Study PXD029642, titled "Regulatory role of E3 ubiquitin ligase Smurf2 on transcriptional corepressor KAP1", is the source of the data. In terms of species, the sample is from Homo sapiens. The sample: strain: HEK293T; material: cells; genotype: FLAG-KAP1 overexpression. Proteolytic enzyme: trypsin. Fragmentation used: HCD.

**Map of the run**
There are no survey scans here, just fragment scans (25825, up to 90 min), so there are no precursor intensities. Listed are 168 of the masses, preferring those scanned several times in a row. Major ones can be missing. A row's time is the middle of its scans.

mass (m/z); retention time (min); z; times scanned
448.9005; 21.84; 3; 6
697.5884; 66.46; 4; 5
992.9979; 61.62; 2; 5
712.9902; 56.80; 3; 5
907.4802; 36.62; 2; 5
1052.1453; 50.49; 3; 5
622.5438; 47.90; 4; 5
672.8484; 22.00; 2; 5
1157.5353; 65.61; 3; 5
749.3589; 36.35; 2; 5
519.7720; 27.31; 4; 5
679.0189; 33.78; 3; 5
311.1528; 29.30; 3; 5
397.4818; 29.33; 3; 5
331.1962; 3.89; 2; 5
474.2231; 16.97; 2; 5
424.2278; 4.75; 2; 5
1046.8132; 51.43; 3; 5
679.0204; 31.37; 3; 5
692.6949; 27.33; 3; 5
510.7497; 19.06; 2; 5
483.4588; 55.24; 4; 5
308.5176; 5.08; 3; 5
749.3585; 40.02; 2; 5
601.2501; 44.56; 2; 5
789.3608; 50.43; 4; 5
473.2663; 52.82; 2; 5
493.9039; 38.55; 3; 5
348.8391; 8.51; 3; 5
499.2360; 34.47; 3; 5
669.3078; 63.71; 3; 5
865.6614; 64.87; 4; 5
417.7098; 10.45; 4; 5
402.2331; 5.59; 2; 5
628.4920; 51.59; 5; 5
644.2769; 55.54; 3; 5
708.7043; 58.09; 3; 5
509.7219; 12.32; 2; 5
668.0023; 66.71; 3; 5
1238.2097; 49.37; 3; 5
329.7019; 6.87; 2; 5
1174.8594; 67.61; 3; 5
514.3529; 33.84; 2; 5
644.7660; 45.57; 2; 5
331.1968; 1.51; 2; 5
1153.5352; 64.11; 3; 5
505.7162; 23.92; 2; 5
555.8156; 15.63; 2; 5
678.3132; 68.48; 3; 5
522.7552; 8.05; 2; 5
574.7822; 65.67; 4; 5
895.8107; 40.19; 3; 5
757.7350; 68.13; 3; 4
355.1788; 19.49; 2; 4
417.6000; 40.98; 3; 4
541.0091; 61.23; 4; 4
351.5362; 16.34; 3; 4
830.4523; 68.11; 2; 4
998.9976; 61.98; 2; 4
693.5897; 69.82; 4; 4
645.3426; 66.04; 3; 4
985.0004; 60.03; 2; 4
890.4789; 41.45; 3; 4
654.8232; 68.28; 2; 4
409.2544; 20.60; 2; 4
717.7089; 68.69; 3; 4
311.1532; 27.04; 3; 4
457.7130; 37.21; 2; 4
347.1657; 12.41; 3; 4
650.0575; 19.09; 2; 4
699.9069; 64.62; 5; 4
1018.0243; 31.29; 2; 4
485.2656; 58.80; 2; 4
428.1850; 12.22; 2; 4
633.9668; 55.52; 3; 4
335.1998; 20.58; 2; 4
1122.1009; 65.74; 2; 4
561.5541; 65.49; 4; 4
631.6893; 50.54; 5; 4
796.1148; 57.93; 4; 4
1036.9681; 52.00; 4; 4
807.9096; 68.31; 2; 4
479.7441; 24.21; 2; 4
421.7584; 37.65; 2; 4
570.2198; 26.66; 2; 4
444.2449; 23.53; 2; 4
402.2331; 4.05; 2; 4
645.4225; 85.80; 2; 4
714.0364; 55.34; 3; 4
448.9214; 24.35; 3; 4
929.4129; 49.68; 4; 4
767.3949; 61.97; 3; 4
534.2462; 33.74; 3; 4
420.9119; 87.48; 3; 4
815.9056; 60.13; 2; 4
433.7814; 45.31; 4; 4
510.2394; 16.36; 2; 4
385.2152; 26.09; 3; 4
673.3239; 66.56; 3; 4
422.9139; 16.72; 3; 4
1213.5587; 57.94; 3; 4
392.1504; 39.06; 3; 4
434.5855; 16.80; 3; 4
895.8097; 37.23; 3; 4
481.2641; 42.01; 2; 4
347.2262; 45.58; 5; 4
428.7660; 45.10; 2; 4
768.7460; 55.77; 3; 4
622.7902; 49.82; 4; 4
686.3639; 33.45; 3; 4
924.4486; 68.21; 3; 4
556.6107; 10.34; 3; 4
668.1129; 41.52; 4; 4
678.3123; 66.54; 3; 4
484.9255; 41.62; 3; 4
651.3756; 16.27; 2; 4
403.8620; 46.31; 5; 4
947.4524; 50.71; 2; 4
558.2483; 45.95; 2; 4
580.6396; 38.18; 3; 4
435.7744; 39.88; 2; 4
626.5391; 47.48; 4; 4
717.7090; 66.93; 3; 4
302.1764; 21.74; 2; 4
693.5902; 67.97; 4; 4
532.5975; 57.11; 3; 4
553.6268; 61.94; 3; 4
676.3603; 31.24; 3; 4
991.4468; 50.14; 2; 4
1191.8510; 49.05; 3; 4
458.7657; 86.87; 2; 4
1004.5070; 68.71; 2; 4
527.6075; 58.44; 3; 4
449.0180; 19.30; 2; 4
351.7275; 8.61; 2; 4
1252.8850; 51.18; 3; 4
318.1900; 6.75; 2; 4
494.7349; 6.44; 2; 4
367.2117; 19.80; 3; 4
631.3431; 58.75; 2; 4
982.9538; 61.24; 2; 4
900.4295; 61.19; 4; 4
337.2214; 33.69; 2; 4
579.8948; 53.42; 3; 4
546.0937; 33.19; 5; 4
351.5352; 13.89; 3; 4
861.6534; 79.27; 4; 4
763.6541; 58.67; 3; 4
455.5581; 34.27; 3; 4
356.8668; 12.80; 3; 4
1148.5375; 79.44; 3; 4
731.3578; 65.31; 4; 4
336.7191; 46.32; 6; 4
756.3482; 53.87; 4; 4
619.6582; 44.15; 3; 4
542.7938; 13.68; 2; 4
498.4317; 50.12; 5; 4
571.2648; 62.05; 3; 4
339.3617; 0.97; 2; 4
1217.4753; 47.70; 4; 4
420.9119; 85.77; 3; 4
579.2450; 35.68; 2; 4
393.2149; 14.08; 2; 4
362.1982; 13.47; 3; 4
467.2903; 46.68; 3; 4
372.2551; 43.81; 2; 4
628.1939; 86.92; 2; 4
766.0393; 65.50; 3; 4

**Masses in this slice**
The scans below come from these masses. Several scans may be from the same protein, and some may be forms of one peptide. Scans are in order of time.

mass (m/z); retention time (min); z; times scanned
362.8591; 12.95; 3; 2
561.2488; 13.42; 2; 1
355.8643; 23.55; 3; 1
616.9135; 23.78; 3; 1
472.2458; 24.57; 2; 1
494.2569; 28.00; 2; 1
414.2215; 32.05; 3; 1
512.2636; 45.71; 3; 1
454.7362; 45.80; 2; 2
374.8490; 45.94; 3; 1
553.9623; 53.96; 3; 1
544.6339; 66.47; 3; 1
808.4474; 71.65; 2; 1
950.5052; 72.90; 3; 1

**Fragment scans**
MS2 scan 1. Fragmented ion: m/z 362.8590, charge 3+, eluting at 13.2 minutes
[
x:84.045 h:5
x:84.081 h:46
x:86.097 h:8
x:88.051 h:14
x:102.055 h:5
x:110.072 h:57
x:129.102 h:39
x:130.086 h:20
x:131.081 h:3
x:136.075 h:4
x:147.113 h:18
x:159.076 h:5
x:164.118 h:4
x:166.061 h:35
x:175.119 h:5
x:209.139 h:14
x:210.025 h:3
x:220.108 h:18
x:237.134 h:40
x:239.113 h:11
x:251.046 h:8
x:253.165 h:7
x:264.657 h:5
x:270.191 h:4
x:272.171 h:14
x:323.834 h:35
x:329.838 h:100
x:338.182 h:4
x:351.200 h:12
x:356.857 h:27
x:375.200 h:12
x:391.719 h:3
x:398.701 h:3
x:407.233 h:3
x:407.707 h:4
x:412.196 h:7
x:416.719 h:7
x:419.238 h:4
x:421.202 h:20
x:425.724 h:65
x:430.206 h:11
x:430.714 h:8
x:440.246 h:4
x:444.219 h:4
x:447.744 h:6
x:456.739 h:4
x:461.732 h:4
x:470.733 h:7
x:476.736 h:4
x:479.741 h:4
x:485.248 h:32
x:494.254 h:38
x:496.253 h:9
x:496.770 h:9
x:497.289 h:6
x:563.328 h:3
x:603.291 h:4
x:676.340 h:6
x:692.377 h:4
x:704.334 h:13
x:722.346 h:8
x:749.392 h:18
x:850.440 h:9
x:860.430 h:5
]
Suggested sequence: VHTGERPYK (90%)
Assigned peaks:
ion	m/z
imm E-H2O	84.045
imm K-NH3	84.081
imm E	102.055
imm H	110.072
y1-H2O	129.102
y1-NH3	130.086
int TG-CO	131.081
imm Y	136.075
y1	147.113
int TG	159.076
a2	209.139
b2	237.134
int HT	239.113
y8+++	329.838
b3	338.182
precursor-H2O+++	356.857
y6++	375.200
y3	407.233
y7-H2O++	416.719
y7++	425.724
int TGER	444.219
b8-H2O++	461.732
b8++	470.733
y8-H2O++	485.248
y8++	494.254
y4	563.328
y5	692.377
y6	749.392
y7	850.440

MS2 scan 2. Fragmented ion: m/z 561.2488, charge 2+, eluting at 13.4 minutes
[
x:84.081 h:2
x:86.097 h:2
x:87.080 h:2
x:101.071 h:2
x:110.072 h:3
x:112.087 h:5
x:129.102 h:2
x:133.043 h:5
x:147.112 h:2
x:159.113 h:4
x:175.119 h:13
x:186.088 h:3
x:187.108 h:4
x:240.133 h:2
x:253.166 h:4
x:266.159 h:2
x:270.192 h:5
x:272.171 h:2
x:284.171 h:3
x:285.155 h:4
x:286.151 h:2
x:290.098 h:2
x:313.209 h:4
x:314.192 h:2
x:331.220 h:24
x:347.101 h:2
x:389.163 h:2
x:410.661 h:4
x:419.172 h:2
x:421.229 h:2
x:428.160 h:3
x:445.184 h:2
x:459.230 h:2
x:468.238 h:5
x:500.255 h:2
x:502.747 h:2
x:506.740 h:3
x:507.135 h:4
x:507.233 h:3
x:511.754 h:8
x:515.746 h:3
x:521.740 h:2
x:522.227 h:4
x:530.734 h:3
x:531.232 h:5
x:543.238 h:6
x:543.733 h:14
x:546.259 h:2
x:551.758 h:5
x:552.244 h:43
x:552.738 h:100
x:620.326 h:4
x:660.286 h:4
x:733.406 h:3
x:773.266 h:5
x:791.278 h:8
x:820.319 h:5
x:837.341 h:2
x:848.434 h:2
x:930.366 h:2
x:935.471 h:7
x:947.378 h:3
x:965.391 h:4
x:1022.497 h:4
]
Suggested sequence: QGVC[+57.0215]C[+57.0215]ADRR (98%)
Assigned peaks:
ion	m/z
a1	101.071
imm R-NH3	112.087
imm C(cam)	133.043
y1	175.119
b2	186.088
b3	285.155
y2-H2O	313.209
y2-NH3	314.192
y2	331.220
int C[+57.0215]AD	347.101
y6-NH3++	410.661
y6++	419.172
b4-NH3	428.160
b4	445.184
y4-NH3	500.255
precursor-H2O++	552.244
precursor-NH3++	552.738
y5-NH3	660.286
b7-H2O	773.266
b7	791.278
y6-NH3	820.319
y6	837.341
b8-NH3	930.366
b8	947.378

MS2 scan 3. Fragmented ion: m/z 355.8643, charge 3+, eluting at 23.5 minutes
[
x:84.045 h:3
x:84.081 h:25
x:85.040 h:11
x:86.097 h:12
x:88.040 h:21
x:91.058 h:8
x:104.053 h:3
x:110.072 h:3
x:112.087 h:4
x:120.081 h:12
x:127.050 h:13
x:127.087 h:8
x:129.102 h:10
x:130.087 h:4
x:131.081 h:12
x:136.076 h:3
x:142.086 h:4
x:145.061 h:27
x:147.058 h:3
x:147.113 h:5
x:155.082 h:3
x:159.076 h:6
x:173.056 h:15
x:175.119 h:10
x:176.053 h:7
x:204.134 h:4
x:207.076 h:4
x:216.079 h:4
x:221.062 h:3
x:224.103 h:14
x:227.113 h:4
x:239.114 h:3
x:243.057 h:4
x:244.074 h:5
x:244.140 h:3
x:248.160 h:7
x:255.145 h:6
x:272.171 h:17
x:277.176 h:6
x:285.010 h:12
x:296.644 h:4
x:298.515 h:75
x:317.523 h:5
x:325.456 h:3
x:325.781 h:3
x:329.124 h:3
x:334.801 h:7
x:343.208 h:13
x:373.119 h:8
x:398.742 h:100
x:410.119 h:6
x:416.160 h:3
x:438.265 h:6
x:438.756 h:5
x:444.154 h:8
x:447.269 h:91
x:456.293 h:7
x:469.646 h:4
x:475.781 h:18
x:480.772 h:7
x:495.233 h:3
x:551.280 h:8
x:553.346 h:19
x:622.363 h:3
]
Suggested sequence: DGPSRPLAPR (99%)
Assigned peaks:
ion	m/z
imm L/I	86.097
a1	88.040
imm R-NH3	112.087
int GP-CO	127.087
a2	145.061
int GP	155.082
b2	173.056
y1	175.119
int SR	244.140
y2-NH3	255.145
y2	272.171
y5++	277.176
b6-H2O++	296.644
y8+++	298.515
y9+++	317.523
y3	343.208
y7++	398.742
y8-H2O++	438.265
y8-NH3++	438.756
y8++	447.269
y4	456.293
y9++	475.781
b5-H2O	495.233
y5	553.346
int PSRPLA	622.363

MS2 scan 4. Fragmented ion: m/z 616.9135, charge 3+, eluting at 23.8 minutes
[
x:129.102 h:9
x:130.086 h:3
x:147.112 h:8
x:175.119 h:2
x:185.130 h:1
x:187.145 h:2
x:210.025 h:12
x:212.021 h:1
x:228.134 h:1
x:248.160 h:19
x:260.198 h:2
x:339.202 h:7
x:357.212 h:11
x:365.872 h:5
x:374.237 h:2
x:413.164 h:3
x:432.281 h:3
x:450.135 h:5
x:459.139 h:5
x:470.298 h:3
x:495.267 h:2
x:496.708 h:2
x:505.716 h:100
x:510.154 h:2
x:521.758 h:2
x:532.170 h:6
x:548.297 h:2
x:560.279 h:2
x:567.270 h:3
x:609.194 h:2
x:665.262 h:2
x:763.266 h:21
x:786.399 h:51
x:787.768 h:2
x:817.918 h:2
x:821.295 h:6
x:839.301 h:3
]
Suggested sequence: none found

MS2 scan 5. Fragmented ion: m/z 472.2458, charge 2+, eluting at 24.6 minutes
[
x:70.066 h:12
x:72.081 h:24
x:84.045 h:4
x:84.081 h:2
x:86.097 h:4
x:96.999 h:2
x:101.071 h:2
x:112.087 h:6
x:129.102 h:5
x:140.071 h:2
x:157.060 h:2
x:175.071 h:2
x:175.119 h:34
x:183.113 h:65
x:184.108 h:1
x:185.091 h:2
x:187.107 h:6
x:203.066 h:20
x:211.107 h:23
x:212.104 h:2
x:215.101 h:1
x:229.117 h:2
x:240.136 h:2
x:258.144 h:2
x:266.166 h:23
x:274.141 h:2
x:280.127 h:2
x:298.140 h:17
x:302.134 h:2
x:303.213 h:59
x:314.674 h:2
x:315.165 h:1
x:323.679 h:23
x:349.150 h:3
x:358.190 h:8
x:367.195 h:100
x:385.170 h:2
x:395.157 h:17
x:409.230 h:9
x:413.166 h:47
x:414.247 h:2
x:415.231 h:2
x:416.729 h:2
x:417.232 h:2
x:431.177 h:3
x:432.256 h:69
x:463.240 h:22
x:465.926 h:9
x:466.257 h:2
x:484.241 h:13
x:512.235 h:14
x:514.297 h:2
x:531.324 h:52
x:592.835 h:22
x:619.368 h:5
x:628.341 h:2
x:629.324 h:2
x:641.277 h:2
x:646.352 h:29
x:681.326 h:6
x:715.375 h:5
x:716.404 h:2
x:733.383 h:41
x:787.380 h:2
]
Suggested sequence: EPADVEKR (75%); else something unlisted (25%)
Assigned peaks:
ion	m/z
imm P	70.066
imm V	72.081
imm E-H2O	84.045
imm K-NH3	84.081
imm R-NH3	112.087
y1	175.119
int DV-CO	187.107
int VE-H2O	211.107
int DV	215.101
int VE	229.117
int EK-H2O	240.136
int EK	258.144
y4++	266.166
b3-H2O	280.127
b3	298.140
y2	303.213
y5-H2O++	314.674
y5-NH3++	315.165
y5++	323.679
a4	385.170
b4-H2O	395.157
b4	413.166
y3-H2O	414.247
y3-NH3	415.231
y3	432.256
precursor-H2O++	463.240
a5	484.241
b5	512.235
y4-NH3	514.297
y4	531.324
y5-H2O	628.341
y5-NH3	629.324
b6	641.277
y5	646.352

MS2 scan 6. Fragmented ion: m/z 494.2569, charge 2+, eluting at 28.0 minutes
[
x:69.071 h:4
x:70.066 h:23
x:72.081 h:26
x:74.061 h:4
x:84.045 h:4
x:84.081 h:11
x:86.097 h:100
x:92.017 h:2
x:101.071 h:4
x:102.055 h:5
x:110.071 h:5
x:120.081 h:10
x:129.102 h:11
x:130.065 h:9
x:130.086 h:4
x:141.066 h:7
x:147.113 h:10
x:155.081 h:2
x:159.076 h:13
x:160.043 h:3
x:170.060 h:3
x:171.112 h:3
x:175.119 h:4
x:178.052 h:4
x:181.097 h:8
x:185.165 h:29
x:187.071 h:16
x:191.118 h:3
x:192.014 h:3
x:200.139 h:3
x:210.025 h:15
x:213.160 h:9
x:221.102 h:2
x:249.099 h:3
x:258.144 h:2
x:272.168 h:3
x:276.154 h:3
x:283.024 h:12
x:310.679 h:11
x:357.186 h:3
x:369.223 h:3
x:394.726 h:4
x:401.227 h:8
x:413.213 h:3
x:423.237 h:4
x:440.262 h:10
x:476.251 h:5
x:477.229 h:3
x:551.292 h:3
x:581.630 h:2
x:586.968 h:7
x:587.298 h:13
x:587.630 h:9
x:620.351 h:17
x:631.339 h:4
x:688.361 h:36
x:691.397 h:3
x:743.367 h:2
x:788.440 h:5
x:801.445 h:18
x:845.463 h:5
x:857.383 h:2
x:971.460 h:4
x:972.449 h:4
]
Suggested sequence: GEIGNQLEK (98%)
Assigned peaks:
ion	m/z
imm E-H2O	84.045
imm K-NH3	84.081
imm L/I	86.097
imm Q	101.071
imm E	102.055
y1-H2O	129.102
y1-NH3	130.086
y1	147.113
a2	159.076
b2	187.071
y2-H2O	258.144
y2	276.154
y7++	401.227
int IGNQ	413.213
y5	631.339
y6	688.361
y7	801.445

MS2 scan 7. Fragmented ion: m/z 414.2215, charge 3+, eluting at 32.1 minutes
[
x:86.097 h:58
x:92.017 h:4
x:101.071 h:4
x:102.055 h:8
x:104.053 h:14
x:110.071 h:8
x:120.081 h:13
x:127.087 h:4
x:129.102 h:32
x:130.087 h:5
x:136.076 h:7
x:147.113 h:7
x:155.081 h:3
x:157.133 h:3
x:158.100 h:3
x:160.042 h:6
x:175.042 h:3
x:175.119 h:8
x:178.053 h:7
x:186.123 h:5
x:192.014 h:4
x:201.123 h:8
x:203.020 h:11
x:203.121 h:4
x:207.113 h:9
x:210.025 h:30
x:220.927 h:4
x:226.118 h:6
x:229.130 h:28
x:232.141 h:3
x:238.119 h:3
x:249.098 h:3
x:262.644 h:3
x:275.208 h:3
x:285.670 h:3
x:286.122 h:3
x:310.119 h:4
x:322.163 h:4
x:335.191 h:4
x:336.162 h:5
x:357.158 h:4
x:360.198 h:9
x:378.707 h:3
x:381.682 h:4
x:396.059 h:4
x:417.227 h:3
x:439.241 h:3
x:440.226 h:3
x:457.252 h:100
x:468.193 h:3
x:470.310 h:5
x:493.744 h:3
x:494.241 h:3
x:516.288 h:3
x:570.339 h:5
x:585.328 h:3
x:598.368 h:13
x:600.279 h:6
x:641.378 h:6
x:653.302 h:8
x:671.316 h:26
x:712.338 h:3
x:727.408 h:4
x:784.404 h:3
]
Suggested sequence: GKEPGMALPQGR (99%)
Assigned peaks:
ion	m/z
imm L/I	86.097
imm Q	101.071
imm E	102.055
imm M	104.053
int PG-CO	127.087
int PG	155.081
y1	175.119
b2	186.123
b5-H2O++	226.118
y4++	229.130
y2	232.141
y5++	285.670
int PGM	286.122
b7++	336.162
int PGMA	357.158
y3	360.198
y4-H2O	439.241
y4-NH3	440.226
y4	457.252
y5	570.339
b6	600.279
y6	641.378
b7-H2O	653.302
b7	671.316
b8	784.404

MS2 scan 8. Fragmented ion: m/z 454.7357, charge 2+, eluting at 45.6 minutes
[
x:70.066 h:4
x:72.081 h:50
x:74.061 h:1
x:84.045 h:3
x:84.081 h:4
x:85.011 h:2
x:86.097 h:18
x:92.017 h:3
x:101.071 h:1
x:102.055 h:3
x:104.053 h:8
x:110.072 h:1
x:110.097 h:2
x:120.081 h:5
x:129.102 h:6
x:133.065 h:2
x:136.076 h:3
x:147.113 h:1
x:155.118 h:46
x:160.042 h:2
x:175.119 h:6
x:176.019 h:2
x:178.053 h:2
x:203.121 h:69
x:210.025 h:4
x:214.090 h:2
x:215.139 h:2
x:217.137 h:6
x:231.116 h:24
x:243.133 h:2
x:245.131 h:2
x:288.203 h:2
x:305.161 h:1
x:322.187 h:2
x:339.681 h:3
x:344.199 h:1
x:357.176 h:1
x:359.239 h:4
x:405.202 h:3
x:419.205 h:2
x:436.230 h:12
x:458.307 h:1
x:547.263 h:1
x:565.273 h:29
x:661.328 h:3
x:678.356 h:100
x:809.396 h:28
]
Suggested sequence: VMLENFR (99%)
Assigned peaks:
ion	m/z
imm V	72.081
imm E-H2O	84.045
imm L/I	86.097
imm E	102.055
imm M	104.053
imm F	120.081
y1	175.119
a2	203.121
int LE-CO	215.139
int ML-CO	217.137
b2	231.116
int LE	243.133
int ML	245.131
y2-NH3	305.161
y2	322.187
y5++	339.681
b3	344.199
int LEN	357.176
y6++	405.202
y3-NH3	419.205
y3	436.230
y4-H2O	547.263
y4	565.273
y5-NH3	661.328
y5	678.356
y6	809.396

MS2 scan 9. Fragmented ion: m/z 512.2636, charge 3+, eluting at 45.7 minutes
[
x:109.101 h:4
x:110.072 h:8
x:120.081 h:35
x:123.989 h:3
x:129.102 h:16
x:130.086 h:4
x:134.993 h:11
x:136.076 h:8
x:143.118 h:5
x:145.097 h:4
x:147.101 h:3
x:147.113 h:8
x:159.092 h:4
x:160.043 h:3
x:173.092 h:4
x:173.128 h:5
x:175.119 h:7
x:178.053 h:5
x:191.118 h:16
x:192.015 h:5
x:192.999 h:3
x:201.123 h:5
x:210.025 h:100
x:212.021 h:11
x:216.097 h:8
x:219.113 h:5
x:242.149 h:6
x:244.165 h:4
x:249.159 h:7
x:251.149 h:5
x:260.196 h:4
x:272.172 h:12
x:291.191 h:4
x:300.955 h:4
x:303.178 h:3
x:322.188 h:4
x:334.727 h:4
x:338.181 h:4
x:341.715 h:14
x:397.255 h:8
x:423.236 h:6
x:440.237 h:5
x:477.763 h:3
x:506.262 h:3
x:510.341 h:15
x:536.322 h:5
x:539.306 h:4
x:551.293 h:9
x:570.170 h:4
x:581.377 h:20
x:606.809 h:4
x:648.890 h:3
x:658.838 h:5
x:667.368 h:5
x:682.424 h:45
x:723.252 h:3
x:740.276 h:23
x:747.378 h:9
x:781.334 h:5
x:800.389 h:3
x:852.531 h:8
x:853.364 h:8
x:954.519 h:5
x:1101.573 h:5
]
Suggested sequence: AFSQFSSLQVHQR (99%)
Assigned peaks:
ion	m/z
imm H	110.072
imm F	120.081
y1	175.119
a2	191.118
b2	219.113
y2	303.178
y3	440.237
y8++	477.763
precursor-H2O+++	506.262
y4	539.306
y9++	551.293
y10-NH3++	606.809
y11++	658.838
y5	667.368
y8	954.519
y9	1101.573

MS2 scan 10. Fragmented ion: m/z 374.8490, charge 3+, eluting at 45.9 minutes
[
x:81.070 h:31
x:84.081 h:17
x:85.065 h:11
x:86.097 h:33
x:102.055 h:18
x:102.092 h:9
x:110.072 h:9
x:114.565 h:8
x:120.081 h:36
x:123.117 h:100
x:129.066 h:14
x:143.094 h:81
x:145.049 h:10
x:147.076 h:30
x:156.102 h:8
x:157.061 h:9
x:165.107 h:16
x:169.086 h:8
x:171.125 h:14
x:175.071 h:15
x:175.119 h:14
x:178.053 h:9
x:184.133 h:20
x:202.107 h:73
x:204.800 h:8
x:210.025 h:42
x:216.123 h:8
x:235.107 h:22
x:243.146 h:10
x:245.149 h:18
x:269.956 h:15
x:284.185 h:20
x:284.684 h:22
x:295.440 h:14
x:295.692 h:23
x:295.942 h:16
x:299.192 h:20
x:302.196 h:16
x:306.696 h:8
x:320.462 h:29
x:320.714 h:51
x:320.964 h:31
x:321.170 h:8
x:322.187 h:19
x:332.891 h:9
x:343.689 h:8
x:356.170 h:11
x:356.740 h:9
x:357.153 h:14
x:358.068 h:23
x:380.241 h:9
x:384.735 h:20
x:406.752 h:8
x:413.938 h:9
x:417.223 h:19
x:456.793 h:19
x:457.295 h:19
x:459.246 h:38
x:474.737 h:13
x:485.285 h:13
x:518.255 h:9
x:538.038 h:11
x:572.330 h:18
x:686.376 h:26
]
Suggested sequence: SSDFNIHFR (99%)
Assigned peaks:
ion	m/z
imm L/I	86.097
imm H	110.072
imm F	120.081
a2	147.076
b2-H2O	157.061
b2	175.071
y1	175.119
y2	322.187
y5++	343.689
y6++	417.223
y3	459.246
y7++	474.737
y8++	518.255
y4	572.330
y5	686.376

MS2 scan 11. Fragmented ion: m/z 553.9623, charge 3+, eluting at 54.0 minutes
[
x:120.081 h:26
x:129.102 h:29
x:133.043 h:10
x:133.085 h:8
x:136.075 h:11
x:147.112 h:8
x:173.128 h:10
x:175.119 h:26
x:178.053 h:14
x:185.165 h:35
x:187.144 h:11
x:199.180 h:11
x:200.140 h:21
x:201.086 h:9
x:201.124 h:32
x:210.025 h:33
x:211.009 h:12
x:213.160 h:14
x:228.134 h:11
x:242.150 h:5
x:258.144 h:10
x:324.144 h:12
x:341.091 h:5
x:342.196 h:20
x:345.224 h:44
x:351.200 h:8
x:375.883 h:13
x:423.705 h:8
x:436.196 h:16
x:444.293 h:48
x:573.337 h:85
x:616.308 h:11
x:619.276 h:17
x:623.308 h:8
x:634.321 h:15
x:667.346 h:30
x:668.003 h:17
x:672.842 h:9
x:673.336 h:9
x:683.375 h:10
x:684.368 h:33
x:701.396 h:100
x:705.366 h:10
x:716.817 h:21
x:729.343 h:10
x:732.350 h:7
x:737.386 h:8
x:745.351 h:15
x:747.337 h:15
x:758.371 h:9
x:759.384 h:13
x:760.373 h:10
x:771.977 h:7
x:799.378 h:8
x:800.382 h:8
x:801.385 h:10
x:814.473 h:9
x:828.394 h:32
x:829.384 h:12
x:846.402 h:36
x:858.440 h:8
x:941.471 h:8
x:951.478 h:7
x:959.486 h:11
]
Suggested sequence: NLKEMETLQEVGLR (99%)
Assigned peaks:
ion	m/z
y1	175.119
a2	200.140
b2	228.134
int LQ	242.150
int KE	258.144
y6-H2O++	342.196
y3	345.224
y6++	351.200
b7++	423.705
y4	444.293
y5	573.337
b5	616.308
y6-NH3	684.368
y6	701.396
b6	745.351
y7	814.473
b7-H2O	828.394
b7	846.402
b8-H2O	941.471
b8	959.486

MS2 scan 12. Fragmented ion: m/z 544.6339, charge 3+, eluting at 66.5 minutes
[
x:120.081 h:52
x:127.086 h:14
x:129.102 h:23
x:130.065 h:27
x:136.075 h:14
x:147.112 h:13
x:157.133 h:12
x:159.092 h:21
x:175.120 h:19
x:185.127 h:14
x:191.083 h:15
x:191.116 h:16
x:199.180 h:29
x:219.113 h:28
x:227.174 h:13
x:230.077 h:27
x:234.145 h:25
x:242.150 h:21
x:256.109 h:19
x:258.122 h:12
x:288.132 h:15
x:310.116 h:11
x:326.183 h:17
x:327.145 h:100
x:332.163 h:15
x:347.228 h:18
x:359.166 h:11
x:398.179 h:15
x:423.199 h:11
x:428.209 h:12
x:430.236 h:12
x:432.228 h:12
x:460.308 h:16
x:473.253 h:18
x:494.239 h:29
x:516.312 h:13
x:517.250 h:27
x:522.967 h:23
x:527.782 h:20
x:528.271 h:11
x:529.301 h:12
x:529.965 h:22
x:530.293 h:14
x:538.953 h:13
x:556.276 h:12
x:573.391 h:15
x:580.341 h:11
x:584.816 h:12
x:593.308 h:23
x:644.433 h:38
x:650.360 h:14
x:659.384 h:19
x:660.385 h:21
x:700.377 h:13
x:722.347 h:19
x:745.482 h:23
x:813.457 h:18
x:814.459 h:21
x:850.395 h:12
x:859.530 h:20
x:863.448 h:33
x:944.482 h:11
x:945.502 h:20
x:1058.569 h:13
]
Suggested sequence: LATALAGLAQEVATM[+15.9949]R (90%)
Assigned peaks:
ion	m/z
a2	157.133
y1	175.120
b2	185.127
y3	423.199
y4-CH4SO	430.236
y4	494.239
precursor-NH3+++	538.953
b7-H2O	580.341
y5	593.308
y6	722.347
y7	850.395

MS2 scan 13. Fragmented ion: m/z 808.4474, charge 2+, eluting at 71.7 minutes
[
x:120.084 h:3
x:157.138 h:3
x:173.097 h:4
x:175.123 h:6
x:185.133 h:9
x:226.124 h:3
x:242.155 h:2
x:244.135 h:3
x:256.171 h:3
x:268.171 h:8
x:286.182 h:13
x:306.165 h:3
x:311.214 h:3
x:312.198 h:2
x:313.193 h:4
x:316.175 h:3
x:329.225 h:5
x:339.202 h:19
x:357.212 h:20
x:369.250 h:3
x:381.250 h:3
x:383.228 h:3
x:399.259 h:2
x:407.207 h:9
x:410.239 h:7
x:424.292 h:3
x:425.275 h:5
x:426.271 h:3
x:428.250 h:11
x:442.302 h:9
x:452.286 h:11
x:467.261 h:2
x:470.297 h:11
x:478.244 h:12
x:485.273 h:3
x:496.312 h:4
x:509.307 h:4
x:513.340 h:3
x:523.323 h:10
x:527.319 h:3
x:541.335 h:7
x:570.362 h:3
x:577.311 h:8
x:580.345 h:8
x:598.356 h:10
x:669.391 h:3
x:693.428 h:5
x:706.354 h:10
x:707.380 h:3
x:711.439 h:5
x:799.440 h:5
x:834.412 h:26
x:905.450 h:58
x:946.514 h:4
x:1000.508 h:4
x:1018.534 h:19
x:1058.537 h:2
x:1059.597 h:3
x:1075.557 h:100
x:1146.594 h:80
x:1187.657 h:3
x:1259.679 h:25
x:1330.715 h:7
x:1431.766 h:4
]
Relative to scan 12, the neutral mass is about 16.00 Da lighter. Shifted by that mass: that scan's y3 to 407.207, y4 to 478.244, y5 to 577.311, y6 to 706.354, y7 to 834.412.
Suggested sequence: LATALAGLAQEVATMR (99%)
Assigned peaks:
ion	m/z
b4-H2O	339.202
b4	357.212
y3	407.207
a5	442.302
b5-H2O	452.286
b5	470.297
y4	478.244
a6	513.340
b6-H2O	523.323
b6	541.335
a7	570.362
y5	577.311
b7-H2O	580.345
b7	598.356
b8-H2O	693.428
y6	706.354
y14-H2O++	707.380
b8	711.439
precursor-H2O++	799.440
y7	834.412
y8	905.450
y9	1018.534
y10-NH3	1058.537
y10	1075.557
y11	1146.594
y12	1259.679
y13	1330.715
y14	1431.766

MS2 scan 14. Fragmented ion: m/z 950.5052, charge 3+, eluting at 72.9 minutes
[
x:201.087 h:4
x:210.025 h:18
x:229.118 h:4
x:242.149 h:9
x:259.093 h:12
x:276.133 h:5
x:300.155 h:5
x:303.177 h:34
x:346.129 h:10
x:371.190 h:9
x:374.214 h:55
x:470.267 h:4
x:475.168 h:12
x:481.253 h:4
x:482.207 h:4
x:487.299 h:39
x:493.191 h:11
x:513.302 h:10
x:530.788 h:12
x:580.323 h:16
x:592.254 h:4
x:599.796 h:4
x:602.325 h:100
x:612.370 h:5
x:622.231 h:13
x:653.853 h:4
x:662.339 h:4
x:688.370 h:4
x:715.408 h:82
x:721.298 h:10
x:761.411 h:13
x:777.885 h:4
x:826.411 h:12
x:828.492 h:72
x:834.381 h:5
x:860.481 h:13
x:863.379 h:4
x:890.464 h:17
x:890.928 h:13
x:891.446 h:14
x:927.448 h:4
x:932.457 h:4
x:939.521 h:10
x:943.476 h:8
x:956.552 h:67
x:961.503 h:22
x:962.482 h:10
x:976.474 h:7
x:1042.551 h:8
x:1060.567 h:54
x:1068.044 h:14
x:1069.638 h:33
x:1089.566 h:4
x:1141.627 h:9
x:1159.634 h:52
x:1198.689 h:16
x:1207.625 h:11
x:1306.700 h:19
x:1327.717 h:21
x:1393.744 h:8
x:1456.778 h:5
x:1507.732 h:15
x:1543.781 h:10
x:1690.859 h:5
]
Suggested sequence: EAVTFKDVAVVFSEEELQLLDLAQR (99%)
Assigned peaks:
ion	m/z
b2	201.087
int LD	229.118
int LQ	242.149
int EE	259.093
b3	300.155
y2	303.177
int ELQ	371.190
y3	374.214
y4-NH3	470.267
int SEEE	475.168
b9++	481.253
y4	487.299
int FSEE	493.191
b10++	530.788
b11++	580.323
y5	602.325
b12++	653.853
b13-H2O++	688.370
y6	715.408
b15++	826.411
y7	828.492
b8	890.464
b16++	890.928
y8-NH3	939.521
b9-H2O	943.476
y8	956.552
b9	961.503
b10-H2O	1042.551
b10	1060.567
b19++	1068.044
y9	1069.638
b11-H2O	1141.627
b11	1159.634
y10	1198.689
b12	1306.700
y11	1327.717
b13	1393.744
y12	1456.778
y13	1543.781
y14	1690.859

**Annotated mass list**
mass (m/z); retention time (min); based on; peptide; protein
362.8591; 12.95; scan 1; VHTGERPYK; ZNF45 (or a close relative)
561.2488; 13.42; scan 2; QGVC[+57.0215]C[+57.0215]ADRR; GRN
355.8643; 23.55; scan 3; DGPSRPLAPR; KRBA1
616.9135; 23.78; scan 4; unlabelled; -
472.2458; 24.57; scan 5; EPADVEKR (uncertain); -
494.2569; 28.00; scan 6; GEIGNQLEK; ZNF611
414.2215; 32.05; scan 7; GKEPGMALPQGR; ZNF611 (or a close relative)
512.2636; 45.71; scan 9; AFSQFSSLQVHQR; ZNF45
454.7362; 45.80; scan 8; VMLENFR; ZNF45 (or a close relative)
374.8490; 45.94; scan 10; SSDFNIHFR; ZNF45
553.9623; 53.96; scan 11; NLKEMETLQEVGLR; ZNF45
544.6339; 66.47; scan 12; LATALAGLAQEVATM[+15.9949]R; KRBA1
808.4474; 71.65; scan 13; LATALAGLAQEVATMR; KRBA1
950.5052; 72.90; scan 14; EAVTFKDVAVVFSEEELQLLDLAQR; ZNF45

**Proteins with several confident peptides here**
- Scans 1, 8, 9, 10, 11 and 14: 6 peptides of Zinc finger protein 45 (ZNF45, Q02386). These scans cover residues 6-30, 36-42, 82-95, 428-436, 508-520 and 605-613 of its 682 residues. 2 of the peptides could also come from a close relative.
- Scans 3, 12 and 13: 2 peptides of Protein KRBA1 (KRBA1, A5PL33). These scans cover residues 451-460 and 817-832 of its 1030 residues.
- Scans 6 and 7: 2 peptides of Zinc finger protein 611 (ZNF611, Q8N823). These scans cover residues 12-23 and 174-182 of its 705 residues. 1 of the peptides could also come from a close relative.